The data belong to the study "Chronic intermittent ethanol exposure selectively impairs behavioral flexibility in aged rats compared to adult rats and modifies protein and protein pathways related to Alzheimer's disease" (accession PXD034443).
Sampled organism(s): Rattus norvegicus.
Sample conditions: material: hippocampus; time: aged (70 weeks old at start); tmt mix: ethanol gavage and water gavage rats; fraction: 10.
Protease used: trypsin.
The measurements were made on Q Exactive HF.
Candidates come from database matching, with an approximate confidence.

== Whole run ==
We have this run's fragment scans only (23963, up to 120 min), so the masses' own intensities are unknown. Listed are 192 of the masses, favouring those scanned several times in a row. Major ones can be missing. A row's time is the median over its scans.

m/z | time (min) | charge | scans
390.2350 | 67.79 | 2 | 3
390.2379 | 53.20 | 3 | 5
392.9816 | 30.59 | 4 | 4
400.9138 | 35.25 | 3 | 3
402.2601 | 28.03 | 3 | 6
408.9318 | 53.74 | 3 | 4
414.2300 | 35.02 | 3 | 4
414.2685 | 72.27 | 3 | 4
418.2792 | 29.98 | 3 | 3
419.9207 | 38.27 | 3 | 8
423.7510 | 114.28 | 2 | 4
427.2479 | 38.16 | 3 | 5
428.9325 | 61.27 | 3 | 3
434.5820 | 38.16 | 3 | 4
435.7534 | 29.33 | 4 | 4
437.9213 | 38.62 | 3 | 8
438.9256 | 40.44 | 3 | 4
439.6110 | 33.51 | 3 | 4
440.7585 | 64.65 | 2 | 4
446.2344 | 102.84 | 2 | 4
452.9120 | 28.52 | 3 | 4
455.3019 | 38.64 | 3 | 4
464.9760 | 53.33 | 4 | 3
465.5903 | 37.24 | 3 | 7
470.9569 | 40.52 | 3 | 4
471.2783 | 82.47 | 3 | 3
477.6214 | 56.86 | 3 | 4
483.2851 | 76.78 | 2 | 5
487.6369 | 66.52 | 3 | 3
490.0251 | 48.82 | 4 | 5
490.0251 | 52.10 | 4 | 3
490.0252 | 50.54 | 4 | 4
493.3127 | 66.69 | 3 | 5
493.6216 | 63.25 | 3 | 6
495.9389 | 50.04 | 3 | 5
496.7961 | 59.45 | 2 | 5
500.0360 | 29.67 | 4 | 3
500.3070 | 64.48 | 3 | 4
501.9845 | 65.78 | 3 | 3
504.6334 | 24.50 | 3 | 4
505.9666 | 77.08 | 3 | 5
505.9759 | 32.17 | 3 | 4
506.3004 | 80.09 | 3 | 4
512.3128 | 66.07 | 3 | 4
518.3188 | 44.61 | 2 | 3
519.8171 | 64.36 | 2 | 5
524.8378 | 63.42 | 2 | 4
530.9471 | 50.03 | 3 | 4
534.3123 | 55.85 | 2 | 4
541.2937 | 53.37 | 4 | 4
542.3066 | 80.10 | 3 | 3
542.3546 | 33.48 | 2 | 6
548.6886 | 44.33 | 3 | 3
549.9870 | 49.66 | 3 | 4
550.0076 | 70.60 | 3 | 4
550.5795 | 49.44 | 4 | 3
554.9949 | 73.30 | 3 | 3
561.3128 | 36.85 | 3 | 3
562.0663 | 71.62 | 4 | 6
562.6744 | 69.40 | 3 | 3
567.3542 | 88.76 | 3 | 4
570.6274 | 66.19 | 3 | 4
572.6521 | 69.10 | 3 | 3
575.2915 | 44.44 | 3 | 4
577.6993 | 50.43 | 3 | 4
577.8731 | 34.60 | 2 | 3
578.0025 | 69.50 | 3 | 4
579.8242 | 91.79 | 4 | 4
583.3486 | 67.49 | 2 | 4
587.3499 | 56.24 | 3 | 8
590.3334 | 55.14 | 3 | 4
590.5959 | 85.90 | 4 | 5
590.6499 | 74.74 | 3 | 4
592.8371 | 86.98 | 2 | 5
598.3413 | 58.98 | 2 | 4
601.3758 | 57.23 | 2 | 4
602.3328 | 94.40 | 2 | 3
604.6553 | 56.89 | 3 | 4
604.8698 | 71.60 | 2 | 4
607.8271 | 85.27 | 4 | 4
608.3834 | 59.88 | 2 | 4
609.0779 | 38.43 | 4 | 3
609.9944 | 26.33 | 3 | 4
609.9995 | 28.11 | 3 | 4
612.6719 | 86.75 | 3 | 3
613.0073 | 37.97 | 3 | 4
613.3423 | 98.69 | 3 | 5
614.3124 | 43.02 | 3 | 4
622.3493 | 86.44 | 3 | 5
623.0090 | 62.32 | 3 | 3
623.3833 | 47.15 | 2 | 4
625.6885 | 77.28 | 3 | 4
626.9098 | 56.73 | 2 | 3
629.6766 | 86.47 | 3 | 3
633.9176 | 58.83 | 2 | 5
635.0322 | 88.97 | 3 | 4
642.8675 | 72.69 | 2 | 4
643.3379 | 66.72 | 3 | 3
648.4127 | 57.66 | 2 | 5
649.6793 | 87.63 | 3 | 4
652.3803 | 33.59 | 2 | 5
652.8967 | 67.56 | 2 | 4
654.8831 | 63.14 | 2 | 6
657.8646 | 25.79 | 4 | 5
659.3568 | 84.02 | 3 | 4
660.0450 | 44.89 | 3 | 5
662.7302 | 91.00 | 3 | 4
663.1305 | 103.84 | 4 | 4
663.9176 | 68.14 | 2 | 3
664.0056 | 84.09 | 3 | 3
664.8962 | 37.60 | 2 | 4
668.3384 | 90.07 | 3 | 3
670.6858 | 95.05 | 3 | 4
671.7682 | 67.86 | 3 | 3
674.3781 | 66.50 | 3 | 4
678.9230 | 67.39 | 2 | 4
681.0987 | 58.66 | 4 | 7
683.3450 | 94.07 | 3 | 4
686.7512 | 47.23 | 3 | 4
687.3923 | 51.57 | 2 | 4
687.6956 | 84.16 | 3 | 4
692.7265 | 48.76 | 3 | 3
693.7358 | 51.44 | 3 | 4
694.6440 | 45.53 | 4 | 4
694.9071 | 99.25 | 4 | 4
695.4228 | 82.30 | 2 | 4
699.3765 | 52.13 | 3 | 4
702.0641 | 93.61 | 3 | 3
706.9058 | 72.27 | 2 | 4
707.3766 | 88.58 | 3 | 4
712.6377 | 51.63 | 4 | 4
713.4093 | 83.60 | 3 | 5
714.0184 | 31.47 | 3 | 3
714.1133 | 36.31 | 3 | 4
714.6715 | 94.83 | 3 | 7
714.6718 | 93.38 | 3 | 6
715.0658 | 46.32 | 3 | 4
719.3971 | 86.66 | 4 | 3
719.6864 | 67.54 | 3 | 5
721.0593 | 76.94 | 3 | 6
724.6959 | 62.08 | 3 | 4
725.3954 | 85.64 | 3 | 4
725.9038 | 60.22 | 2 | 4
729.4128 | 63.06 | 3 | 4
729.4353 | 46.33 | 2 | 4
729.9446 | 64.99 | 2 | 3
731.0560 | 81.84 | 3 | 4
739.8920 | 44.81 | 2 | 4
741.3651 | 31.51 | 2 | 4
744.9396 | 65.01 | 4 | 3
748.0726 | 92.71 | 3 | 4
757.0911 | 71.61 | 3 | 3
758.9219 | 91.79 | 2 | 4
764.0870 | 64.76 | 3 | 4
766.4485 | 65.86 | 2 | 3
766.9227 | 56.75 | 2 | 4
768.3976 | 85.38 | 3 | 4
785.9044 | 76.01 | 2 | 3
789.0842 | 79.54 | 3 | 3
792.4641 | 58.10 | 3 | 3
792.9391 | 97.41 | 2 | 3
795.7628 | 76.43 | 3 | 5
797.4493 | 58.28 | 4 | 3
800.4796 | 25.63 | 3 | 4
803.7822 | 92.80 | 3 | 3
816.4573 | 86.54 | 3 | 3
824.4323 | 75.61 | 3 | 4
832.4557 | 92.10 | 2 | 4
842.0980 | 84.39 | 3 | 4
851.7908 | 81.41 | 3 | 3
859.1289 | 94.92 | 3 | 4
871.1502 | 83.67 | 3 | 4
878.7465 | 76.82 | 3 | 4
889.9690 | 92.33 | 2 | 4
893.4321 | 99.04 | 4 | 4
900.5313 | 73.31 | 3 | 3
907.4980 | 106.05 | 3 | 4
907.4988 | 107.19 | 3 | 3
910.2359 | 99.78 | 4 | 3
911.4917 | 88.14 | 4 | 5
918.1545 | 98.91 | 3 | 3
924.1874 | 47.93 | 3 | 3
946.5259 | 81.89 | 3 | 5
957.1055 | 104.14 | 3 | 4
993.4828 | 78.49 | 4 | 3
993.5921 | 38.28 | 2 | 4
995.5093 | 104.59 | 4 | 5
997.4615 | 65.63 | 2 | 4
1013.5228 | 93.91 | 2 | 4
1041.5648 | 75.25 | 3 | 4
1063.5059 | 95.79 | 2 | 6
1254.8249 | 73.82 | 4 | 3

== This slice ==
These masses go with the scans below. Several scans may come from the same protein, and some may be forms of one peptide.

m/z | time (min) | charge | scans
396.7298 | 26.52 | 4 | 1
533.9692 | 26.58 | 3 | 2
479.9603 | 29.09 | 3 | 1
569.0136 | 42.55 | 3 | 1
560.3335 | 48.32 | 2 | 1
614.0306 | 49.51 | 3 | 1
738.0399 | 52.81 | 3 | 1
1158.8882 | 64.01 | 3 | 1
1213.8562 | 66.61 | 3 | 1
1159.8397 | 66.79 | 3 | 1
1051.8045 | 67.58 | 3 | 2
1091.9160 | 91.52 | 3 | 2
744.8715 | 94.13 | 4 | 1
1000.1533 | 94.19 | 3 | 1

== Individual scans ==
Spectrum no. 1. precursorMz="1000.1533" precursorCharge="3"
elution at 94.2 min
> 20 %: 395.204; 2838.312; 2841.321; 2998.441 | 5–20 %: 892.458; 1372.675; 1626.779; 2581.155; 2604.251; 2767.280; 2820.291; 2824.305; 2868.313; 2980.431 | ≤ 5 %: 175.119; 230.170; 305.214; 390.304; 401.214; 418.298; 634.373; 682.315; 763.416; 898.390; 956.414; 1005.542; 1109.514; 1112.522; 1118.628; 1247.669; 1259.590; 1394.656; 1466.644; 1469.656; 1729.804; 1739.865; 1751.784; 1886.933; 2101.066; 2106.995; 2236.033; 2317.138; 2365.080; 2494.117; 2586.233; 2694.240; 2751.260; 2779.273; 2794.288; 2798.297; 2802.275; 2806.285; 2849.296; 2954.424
Matched peaks: y1 (175.119), intact tag (305.214), a1 (390.304), y3 (395.204), b1 (418.298), b3 (634.373), y6 (682.315), b4 (763.416), b5 (892.458), y8 (898.390), b6 (1005.542), y19-H2O^2 (1109.514), y10 (1112.522), b7 (1118.628), y11 (1259.590), y12 (1372.675), b11 (1626.779), y15 (1729.804), b12 (1739.865), b13 (1886.933), b15 (2101.066), y18 (2106.995), y19 (2236.033), b17 (2317.138), y20 (2365.080), y21 (2494.117), y22 (2581.155), b20-H2O (2586.233), b20 (2604.251), prec (2998.441)
Proposed sequence: (tmtpro)-LSEEEILENQDLFLTSEATDYGR + a sodium ion in place of a proton (+21.982 Da) (site open) - very likely

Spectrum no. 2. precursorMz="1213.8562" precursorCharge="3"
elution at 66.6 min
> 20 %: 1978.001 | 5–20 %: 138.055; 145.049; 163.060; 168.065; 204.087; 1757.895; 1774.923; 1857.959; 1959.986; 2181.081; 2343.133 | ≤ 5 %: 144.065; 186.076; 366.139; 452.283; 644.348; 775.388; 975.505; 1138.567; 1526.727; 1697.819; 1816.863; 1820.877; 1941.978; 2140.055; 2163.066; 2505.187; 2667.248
Matched peaks: HexNAc fragment (138.055), HexNAc fragment (144.065), HexNAc-2H2O (168.065), HexNAc-H2O (186.076), HexNAc (204.087), HexHexNAc (366.139), b1 (452.283), y5 (644.348), y6 (775.388), y8 (975.505), y9 (1138.567), Y0 (1774.923), Y1 (1978.001), Y2 (2181.081), Y3 (2343.133), Y4 (2505.187), Y5 (2667.248)
Proposed sequence: (tmtpro)-FAN(HexNAc2Hex9)YSIMNLQNR - very likely

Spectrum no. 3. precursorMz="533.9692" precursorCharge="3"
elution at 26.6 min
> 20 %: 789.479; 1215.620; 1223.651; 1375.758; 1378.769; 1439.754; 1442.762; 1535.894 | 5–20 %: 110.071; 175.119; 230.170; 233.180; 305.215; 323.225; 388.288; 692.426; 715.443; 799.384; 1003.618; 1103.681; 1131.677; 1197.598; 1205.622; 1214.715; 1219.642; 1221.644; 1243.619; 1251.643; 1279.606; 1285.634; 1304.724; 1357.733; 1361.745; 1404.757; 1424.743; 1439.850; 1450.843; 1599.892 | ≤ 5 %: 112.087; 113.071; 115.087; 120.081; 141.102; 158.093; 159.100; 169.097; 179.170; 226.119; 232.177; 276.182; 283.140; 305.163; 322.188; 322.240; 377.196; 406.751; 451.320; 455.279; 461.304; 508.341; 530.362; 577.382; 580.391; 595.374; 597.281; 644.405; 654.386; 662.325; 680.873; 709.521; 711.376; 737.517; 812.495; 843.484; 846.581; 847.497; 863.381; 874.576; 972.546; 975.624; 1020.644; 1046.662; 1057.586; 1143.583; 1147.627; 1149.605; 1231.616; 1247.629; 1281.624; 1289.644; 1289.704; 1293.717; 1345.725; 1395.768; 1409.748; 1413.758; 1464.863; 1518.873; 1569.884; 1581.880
Matched peaks: H immonium (110.071), R-NH3 immonium (112.087), F immonium (120.081), y1-NH3 (158.093), y1 (175.119), y2-NH3 (305.163), intact tag (305.215), y2 (322.188), y4 (597.281), y5-CH4SO (662.325), a1 (709.521), b1 (737.517), y6-CH4SO (799.384), a2 (846.581), y6 (863.381), b2 (874.576), a3 (975.624), b3 (1003.618), a4 (1103.681), b4 (1131.677), b5-CH4SO (1214.715), prec (1599.892)
Proposed sequence: (tmtpro)-K(tmtpro)HEQM(ox)FR - very likely

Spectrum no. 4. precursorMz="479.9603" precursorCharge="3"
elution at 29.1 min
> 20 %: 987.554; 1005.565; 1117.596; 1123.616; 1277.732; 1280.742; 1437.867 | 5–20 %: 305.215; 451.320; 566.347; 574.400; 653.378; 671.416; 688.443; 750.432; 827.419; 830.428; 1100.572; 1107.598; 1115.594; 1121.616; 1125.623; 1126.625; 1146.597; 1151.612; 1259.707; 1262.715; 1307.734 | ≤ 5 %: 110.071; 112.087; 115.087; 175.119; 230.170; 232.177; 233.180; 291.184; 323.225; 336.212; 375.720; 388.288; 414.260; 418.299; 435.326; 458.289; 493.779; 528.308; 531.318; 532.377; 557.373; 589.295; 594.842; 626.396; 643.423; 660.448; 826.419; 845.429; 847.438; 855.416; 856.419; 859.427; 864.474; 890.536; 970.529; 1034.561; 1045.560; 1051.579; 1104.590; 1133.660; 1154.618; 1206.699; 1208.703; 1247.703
Matched peaks: R-NH3 immonium (112.087), intact tag (305.215), b3-NH3^2 (336.212), y4^2 (375.720), b1 (418.299), y1 (451.320), b2-NH3 (557.373), y2 (566.347), b2 (574.400), y3 (653.378), a3 (660.448), b3-NH3 (671.416), b3 (688.443), y4 (750.432), y5 (864.474), b6-NH3 (970.529), b6 (987.554), prec (1437.867)
Proposed sequence: (tmtpro)-LRNPSDK(tmtpro) - near certain

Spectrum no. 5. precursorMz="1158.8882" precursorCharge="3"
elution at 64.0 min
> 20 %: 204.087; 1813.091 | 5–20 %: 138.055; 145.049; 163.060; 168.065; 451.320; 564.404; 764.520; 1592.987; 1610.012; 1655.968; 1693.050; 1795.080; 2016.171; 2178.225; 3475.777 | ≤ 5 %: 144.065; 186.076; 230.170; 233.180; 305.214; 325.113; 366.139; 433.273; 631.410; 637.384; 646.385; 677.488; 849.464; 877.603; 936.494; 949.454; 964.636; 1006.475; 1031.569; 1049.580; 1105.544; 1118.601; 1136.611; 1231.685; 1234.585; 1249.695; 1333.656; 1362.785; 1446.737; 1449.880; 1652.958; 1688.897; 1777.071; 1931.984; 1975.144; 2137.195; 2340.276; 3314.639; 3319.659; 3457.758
Matched peaks: HexNAc fragment (138.055), HexNAc fragment (144.065), HexNAc-2H2O (168.065), HexNAc-H2O (186.076), HexNAc (204.087), intact tag (305.214), HexHexNAc (366.139), b1 (433.273), y1 (451.320), y2 (564.404), b3 (646.385), y3 (677.488), y4 (764.520), y5 (877.603), y6 (964.636), Y0 (1610.012), Y1 (1813.091), Y2 (2016.171), Y3 (2178.225), Y4 (2340.276)
Proposed sequence: (tmtpro)-QN(HexNAc2Hex9)VSLSILK(tmtpro) - very likely

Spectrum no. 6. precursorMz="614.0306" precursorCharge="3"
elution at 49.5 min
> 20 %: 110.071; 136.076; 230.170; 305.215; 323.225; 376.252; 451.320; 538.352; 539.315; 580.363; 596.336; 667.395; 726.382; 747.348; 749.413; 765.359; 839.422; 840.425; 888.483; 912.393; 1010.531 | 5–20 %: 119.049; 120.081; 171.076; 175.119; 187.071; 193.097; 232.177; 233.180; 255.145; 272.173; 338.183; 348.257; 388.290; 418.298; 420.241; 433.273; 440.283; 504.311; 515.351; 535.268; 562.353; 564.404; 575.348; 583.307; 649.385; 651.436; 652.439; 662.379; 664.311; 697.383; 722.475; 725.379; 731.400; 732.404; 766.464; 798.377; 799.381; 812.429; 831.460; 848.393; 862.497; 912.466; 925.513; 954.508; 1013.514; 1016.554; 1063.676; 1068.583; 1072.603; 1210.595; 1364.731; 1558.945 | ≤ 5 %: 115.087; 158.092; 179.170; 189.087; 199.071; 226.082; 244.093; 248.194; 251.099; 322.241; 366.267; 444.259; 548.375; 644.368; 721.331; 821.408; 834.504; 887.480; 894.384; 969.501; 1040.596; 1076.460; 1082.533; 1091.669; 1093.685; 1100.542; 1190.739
Matched peaks: intact tag (305.215), b1 (433.273), y1 (451.320), b2 (504.311), y2 (564.404), b3 (575.348), b4-H2O (644.368), y3 (651.436), b4 (662.379), y4 (722.475), b5-H2O (731.400), b5 (749.413), a6 (834.504), b6 (862.497), y7 (1091.669)
Proposed sequence: (tmtpro)-QAASSLQQASLK(tmtpro) - very likely

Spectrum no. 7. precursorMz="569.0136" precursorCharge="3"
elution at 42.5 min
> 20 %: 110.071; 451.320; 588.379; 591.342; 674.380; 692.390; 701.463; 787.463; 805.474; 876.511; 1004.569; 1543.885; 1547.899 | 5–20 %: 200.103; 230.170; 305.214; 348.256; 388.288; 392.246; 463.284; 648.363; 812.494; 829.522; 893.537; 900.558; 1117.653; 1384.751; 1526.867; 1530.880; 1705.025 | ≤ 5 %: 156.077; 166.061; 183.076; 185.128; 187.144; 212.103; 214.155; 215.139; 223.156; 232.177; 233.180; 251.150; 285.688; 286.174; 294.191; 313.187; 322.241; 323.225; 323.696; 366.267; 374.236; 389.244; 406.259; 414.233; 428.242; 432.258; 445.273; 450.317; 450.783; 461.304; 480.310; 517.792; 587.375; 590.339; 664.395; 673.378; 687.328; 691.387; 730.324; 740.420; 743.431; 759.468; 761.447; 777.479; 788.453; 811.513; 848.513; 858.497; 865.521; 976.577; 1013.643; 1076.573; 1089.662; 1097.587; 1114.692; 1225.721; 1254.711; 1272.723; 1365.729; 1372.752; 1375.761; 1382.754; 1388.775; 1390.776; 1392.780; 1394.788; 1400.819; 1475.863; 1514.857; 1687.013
Matched peaks: H immonium (110.071), IA internal (185.128), TI-CO internal (187.144), AQ internal (200.103), TI internal (215.139), LH-CO internal (223.156), LH internal (251.150), TIA internal (286.174), intact tag (305.214), IAQ internal (313.187), b1 (392.246), AQTI internal (414.233), b2-H2O (445.273), y5^2 (450.783), y1 (451.320), b2 (463.284), y2 (588.379), b3 (591.342), a4 (664.395), b4-H2O (674.380), b4 (692.390), y3 (701.463), a5 (777.479), b5-H2O (787.463), b5-NH3 (788.453), b5 (805.474), y4-H2O (811.513), y4-NH3 (812.494), y4 (829.522), a6 (848.513), b6-H2O (858.497), b6 (876.511), y5 (900.558), a7 (976.577), b7 (1004.569), y6 (1013.643), a8 (1089.662), y7 (1114.692), b8 (1117.653), y8-NH3 (1225.721), b9 (1254.711), prec (1705.025)
Proposed sequence: (tmtpro)-SAQTIAQLHK(tmtpro) - near certain

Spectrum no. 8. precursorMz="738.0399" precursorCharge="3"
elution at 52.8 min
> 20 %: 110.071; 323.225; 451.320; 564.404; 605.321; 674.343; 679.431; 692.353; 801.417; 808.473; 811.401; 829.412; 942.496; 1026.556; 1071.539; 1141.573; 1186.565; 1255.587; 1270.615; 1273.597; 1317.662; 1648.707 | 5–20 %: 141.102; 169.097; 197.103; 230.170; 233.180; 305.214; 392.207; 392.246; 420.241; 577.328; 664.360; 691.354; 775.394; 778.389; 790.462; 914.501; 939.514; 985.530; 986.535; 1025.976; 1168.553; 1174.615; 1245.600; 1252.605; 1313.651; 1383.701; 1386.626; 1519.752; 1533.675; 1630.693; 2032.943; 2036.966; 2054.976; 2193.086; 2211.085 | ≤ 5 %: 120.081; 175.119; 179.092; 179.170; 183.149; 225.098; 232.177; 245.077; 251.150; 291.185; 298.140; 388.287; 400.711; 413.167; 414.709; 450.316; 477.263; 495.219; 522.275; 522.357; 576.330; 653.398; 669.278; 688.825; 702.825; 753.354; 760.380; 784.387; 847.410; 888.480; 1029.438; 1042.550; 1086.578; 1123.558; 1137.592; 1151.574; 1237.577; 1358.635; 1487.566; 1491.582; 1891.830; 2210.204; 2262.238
Matched peaks: H immonium (110.071), SH-CO internal (197.103), SH internal (225.098), ED internal (245.077), HL internal (251.150), intact tag (305.214), a1 (392.246), b1 (420.241), y1 (451.320), b2 (477.263), HLED internal (495.219), y2 (564.404), a3 (577.328), b3 (605.321), a4 (664.360), b4-H2O (674.343), y3 (679.431), b4 (692.353), b10^2 (702.825), y4-H2O (790.462), a5 (801.417), y4 (808.473), b5-H2O (811.401), b5 (829.412), a6 (914.501), y5 (939.514), b6 (942.496), b7 (1071.539), y7-H2O (1123.558), y7 (1141.573), b8-H2O (1168.553), b8 (1186.565), a9 (1245.600), y8-H2O (1252.605), b9-H2O (1255.587), y8 (1270.615), b9 (1273.597), y9 (1383.701), b10-H2O (1386.626), b11 (1533.675), b12-H2O (1630.693), b12 (1648.707)
Proposed sequence: (tmtpro)-DGQSHLEDSMEDLK(tmtpro) - near certain

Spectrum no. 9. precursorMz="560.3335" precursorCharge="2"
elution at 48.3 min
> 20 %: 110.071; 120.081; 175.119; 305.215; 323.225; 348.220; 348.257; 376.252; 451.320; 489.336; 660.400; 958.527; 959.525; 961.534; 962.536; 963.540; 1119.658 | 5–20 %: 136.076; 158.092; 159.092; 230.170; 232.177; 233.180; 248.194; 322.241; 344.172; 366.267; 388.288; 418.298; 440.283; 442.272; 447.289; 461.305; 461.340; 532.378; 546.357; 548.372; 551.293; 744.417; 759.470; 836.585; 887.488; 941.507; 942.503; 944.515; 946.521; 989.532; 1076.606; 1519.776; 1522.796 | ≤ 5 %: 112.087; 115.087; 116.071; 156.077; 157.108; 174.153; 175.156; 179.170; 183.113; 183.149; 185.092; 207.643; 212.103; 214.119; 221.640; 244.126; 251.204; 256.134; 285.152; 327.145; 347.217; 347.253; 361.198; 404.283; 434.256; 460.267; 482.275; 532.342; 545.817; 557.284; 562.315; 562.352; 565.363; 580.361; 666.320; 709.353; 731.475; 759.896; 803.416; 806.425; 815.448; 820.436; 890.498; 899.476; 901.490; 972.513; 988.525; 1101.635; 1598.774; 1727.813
Matched peaks: R-NH3 immonium (112.087), y1-H2O (157.108), y1-NH3 (158.092), W immonium (159.092), y1 (175.119), intact tag (305.215), y2-NH3 (344.172), a1 (348.257), y2 (361.198), b1 (376.252), b2 (447.289), y3 (460.267), b3 (546.357), y4-NH3 (557.284), b4 (660.400), a5 (731.475), y6 (744.417), b5 (759.470), prec (1119.658)
Proposed sequence: (tmtpro)-AAVNVWR - near certain

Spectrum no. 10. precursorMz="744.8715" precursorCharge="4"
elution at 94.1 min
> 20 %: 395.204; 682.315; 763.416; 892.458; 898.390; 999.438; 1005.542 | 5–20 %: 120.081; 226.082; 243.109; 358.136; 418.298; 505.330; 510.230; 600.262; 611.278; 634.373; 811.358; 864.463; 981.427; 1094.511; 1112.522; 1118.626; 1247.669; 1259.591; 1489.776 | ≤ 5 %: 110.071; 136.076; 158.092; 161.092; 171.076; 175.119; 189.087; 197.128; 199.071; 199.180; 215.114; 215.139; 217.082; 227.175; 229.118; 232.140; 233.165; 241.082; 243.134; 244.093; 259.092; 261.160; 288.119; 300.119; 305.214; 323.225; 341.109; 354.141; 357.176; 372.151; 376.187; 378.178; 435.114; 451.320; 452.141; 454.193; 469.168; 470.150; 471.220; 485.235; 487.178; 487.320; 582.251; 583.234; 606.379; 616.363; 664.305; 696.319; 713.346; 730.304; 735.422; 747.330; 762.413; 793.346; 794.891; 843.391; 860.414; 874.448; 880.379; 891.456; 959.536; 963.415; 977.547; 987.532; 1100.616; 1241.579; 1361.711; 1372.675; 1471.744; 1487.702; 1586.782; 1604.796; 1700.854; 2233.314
Against scan 1, the neutral mass is about 21.98 Da lighter. The peaks in common include that scan's b7, y1, y3, y6, y8, y10, y11 and y12. Shifted by that mass: that scan's b11 to 1604.796.
Matched peaks: F immonium (120.081), Y immonium (136.076), y1-NH3 (158.092), TS-CO internal (161.092), TS-H2O internal (171.076), y1 (175.119), TS internal (189.087), LT-H2O internal (197.128), SE-H2O internal (199.071), IL-CO internal (199.180), y2-NH3 (215.114), LT internal (215.139), SE internal (217.082), EN-H2O internal (226.082), IL internal (227.175), DL internal (229.118), y2 (232.140), LF-CO internal (233.165), EE-H2O internal (241.082), NQ internal (243.109), EI internal (243.134), EN internal (244.093), EE internal (259.092), LF internal (261.160), SEA internal (288.119), intact tag (305.214), ENQ-H2O internal (354.141), LEN internal (357.176), NQD internal (358.136), ENQ internal (372.151), DLF internal (376.187), y3-NH3 (378.178), y3 (395.204), b1 (418.298), NQDL internal (471.220), LENQ internal (485.235), ENQD internal (487.178), b2-H2O (487.320), b2 (505.330), y4 (510.230), a3 (606.379), y5 (611.278), b3-H2O (616.363), b3 (634.373), y6-H2O (664.305), y6 (682.315), a4 (735.422), b4 (763.416), y7-H2O (793.346), y7 (811.358), a5 (864.463), b5-H2O (874.448), y8-H2O (880.379), b5 (892.458), y8 (898.390), a6 (977.547), y9-H2O (981.427), b6-H2O (987.532), y9 (999.438), b6 (1005.542), y10-H2O (1094.511), b7-H2O (1100.616), y10 (1112.522), b7 (1118.626), y11-H2O (1241.579), b8 (1247.669), y11 (1259.591), b9 (1361.711), y12 (1372.675), y13 (1487.702), b10 (1489.776), b11-H2O (1586.782), b11 (1604.796), b12-NH3 (1700.854)
Proposed sequence: (tmtpro)-LSEEEILENQDLFLTSEATDYGR - near certain

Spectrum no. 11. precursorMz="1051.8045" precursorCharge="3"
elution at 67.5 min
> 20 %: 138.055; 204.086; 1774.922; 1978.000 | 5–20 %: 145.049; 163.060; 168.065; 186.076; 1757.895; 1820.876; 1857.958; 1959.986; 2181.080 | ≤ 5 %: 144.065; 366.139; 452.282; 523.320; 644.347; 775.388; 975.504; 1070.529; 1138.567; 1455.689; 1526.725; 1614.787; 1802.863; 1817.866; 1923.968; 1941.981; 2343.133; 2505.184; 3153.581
Matched peaks: HexNAc fragment (138.055), HexNAc fragment (144.065), HexNAc-2H2O (168.065), HexNAc-H2O (186.076), HexNAc (204.086), HexHexNAc (366.139), b1 (452.282), b2 (523.320), y5 (644.347), y6 (775.388), y8 (975.504), y9 (1138.567), Y0 (1774.922), Y1 (1978.000), Y2 (2181.080), Y3 (2343.133), Y4 (2505.184)
Proposed sequence: (tmtpro)-FAN(HexNAc2Hex6)YSIMNLQNR - very likely

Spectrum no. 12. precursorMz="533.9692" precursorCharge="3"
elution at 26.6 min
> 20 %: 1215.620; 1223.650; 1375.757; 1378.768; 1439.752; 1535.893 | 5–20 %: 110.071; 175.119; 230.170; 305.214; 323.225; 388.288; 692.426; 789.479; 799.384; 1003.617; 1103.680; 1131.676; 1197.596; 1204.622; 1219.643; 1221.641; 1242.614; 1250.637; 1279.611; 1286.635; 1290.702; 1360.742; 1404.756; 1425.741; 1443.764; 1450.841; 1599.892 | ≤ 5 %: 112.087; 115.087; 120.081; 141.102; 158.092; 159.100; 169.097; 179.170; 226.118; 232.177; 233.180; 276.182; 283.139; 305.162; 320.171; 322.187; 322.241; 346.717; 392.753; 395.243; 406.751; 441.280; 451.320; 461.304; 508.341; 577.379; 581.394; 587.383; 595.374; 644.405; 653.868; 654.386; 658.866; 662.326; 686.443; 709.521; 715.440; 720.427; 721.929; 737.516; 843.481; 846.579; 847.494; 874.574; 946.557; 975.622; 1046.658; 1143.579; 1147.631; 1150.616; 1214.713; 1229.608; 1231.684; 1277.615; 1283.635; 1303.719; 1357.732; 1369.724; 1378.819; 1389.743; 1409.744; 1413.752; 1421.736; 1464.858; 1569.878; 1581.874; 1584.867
Same precursor as scan 3 and at about the same time. Shared peaks include that scan's b1, b2, b3, b4, y1 and y2.
Matched peaks: H immonium (110.071), R-NH3 immonium (112.087), F immonium (120.081), y1-NH3 (158.092), y1 (175.119), y2-NH3 (305.162), intact tag (305.214), y2 (322.187), y5-CH4SO (662.326), a1 (709.521), b1 (737.516), y6-CH4SO (799.384), a2 (846.579), b2 (874.574), a3 (975.622), b3 (1003.617), a4 (1103.680), b4 (1131.676), b5-CH4SO (1214.713), prec (1599.892)
Proposed sequence: (tmtpro)-K(tmtpro)HEQM(ox)FR - very likely

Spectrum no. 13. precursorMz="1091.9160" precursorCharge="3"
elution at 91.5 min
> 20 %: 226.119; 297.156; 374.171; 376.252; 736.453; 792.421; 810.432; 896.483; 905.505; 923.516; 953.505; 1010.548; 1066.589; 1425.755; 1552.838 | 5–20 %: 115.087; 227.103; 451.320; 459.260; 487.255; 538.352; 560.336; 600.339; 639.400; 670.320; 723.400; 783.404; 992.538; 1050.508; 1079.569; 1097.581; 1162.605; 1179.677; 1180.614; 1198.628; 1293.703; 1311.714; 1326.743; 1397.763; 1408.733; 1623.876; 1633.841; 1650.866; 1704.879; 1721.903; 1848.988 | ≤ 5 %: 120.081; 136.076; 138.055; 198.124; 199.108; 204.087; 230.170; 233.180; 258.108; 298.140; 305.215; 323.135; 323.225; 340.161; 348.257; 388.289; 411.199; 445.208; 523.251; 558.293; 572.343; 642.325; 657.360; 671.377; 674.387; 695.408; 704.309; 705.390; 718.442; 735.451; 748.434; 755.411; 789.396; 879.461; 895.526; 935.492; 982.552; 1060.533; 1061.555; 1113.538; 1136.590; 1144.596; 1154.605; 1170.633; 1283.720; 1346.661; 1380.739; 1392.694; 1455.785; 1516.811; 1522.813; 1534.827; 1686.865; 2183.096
Matched peaks: F immonium (120.081), Y immonium (136.076), PQ-CO internal (198.124), PT internal (199.108), PQ internal (226.119), PE internal (227.103), PQA internal (297.156), APE internal (298.140), intact tag (305.215), NPQ internal (340.161), a1 (348.257), PEF internal (374.171), b1 (376.252), NPQA internal (411.199), APEF internal (445.208), y1 (451.320), PEFI internal (487.255), PQAPE internal (523.251), y2 (538.352), b3 (560.336), PEFIL internal (600.339), y3 (639.400), PEFILG internal (657.360), PQAPEF internal (670.320), a4 (695.408), b4-H2O (705.390), y4-H2O (718.442), b4 (723.400), y4 (736.453), b5-H2O (792.421), b5 (810.432), y5-NH3 (879.461), a6 (895.526), y5 (896.483), b6-H2O (905.505), b6 (923.516), y6-H2O (935.492), y6 (953.505), a7 (982.552), b7-H2O (992.538), b7 (1010.548), y7 (1066.589), b8-H2O (1079.569), b8 (1097.581), a9 (1170.633), y8 (1179.677), b9-H2O (1180.614), b9 (1198.628), a10 (1283.720), b10-H2O (1293.703), b10 (1311.714), y9 (1326.743), a11 (1397.763), b11-NH3 (1408.733), b11 (1425.755), y10 (1455.785), b12 (1522.813), y11-H2O (1534.827), y11 (1552.838), y12 (1623.876), b13-NH3 (1633.841), b13 (1650.866), b14-NH3 (1704.879), b14 (1721.903), y14 (1848.988)
Proposed sequence: (tmtpro)-APSYSISSTLNPQAPEFILGC(cam)PTSK(tmtpro) - near certain

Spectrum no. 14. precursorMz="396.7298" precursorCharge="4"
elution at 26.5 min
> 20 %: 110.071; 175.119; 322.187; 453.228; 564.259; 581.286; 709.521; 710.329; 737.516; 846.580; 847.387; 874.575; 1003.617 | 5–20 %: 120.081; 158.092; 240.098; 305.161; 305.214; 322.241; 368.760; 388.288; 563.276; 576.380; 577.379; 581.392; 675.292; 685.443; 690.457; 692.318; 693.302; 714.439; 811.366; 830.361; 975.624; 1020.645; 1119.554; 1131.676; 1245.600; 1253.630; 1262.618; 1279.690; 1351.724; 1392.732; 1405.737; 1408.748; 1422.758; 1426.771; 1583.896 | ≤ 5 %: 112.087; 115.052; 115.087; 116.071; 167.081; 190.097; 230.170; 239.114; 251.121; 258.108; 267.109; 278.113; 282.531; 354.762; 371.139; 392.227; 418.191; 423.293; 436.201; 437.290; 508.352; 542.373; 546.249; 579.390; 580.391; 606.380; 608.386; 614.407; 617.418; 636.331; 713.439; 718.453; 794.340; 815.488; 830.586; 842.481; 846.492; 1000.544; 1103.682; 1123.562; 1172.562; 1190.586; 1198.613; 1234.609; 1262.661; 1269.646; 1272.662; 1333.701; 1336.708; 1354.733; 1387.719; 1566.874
Compared with scan 3, this peptide measures about 16.00 Da lighter. Shared peaks include that scan's b1, b2, b3, b4, y1 and y2. Moved by the same mass: that scan's y4 to 581.286, y6 to 847.387.
Matched peaks: H immonium (110.071), R-NH3 immonium (112.087), F immonium (120.081), y1-NH3 (158.092), y1 (175.119), HE-CO internal (239.114), EQ-H2O internal (240.098), EQ internal (258.108), HE internal (267.109), y2-NH3 (305.161), intact tag (305.214), y2 (322.187), prec-H2O^4 (392.227), y3-NH3 (436.201), y3 (453.228), y4-H2O (563.276), y4-NH3 (564.259), y4 (581.286), y5-H2O (692.318), y5-NH3 (693.302), a1 (709.521), y5 (710.329), b1 (737.516), y6-NH3 (830.361), a2 (846.580), y6 (847.387), b2 (874.575), a3 (975.624), b3 (1003.617), a4 (1103.682), b4 (1131.676), prec (1583.896)
Proposed sequence: (tmtpro)-K(tmtpro)HEQMFR - near certain

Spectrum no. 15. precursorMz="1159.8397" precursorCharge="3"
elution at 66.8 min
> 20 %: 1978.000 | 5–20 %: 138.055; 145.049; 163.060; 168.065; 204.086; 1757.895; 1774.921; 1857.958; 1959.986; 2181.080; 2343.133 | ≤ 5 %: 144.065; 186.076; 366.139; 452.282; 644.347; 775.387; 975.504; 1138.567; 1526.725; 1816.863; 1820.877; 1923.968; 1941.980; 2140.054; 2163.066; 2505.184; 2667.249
Matched peaks: HexNAc fragment (138.055), HexNAc fragment (144.065), HexNAc-2H2O (168.065), HexNAc-H2O (186.076), HexNAc (204.086), HexHexNAc (366.139), b1 (452.282), y5 (644.347), y6 (775.387), y8 (975.504), y9 (1138.567), Y0 (1774.921), Y1 (1978.000), Y2 (2181.080), Y3 (2343.133), Y4 (2505.184), Y5 (2667.249)
Proposed sequence: (tmtpro)-FAN(HexNAc2Hex8)YSIMNLQNR - very likely

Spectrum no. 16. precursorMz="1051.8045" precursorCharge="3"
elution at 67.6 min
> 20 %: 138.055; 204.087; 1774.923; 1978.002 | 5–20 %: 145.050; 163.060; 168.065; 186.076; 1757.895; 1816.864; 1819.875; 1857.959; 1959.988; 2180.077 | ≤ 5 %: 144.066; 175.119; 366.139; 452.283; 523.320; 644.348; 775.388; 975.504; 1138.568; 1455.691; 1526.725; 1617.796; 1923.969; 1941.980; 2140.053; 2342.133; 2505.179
Matched peaks: HexNAc fragment (138.055), HexNAc fragment (144.066), HexNAc-2H2O (168.065), y1 (175.119), HexNAc-H2O (186.076), HexNAc (204.087), HexHexNAc (366.139), b1 (452.283), b2 (523.320), y5 (644.348), y6 (775.388), y8 (975.504), y9 (1138.568), Y0 (1774.923), Y1 (1978.002), Y4 (2505.179)
Proposed sequence: (tmtpro)-FAN(HexNAc2Hex6)YSIMNLQNR - very likely

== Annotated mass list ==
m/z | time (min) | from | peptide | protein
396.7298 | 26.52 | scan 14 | (tmtpro)-K(tmtpro)HEQMFR | Grin1
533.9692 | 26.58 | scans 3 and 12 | (tmtpro)-K(tmtpro)HEQM(ox)FR | Grin1
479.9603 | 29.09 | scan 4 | (tmtpro)-LRNPSDK(tmtpro) | Grin1
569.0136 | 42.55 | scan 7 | (tmtpro)-SAQTIAQLHK(tmtpro) | Tmcc2
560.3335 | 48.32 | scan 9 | (tmtpro)-AAVNVWR | Grin1
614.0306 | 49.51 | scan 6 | (tmtpro)-QAASSLQQASLK(tmtpro) | Hspa9
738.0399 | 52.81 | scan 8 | (tmtpro)-DGQSHLEDSMEDLK(tmtpro) | Tmcc2
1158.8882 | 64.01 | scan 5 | (tmtpro)-QN(HexNAc2Hex9)VSLSILK(tmtpro) | Grin1
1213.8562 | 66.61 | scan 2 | (tmtpro)-FAN(HexNAc2Hex9)YSIMNLQNR | Grin1
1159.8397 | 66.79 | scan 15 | (tmtpro)-FAN(HexNAc2Hex8)YSIMNLQNR | Grin1
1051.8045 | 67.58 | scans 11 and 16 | (tmtpro)-FAN(HexNAc2Hex6)YSIMNLQNR | Grin1
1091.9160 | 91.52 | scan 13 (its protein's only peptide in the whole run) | (tmtpro)-APSYSISSTLNPQAPEFILGC(cam)PTSK(tmtpro) | Usp10 (rests on one peptide)
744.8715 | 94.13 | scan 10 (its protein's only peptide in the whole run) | (tmtpro)-LSEEEILENQDLFLTSEATDYGR | Rcn2 (rests on one peptide)
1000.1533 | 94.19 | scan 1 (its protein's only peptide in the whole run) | (tmtpro)-LSEEEILENQDLFLTSEATDYGR + a sodium ion in place of a proton (+21.982 Da) (site open) | Rcn2 (rests on one peptide)

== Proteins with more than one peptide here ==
- Scans 2, 3, 4, 5, 9, 11, 12, 14, 15 and 16: 5 peptides of Glutamate receptor ionotropic, NMDA 1 (Grin1, P35439). These scans cover residues 37-43, 348-359, 672-678, 770-778 and 853-859 of its 938 residues.
- Scans 7 and 8: 2 peptides of Transmembrane and coiled-coil domain family 2 (Tmcc2, D3ZE26). These scans cover residues 340-349 and 525-538 of its 706 residues.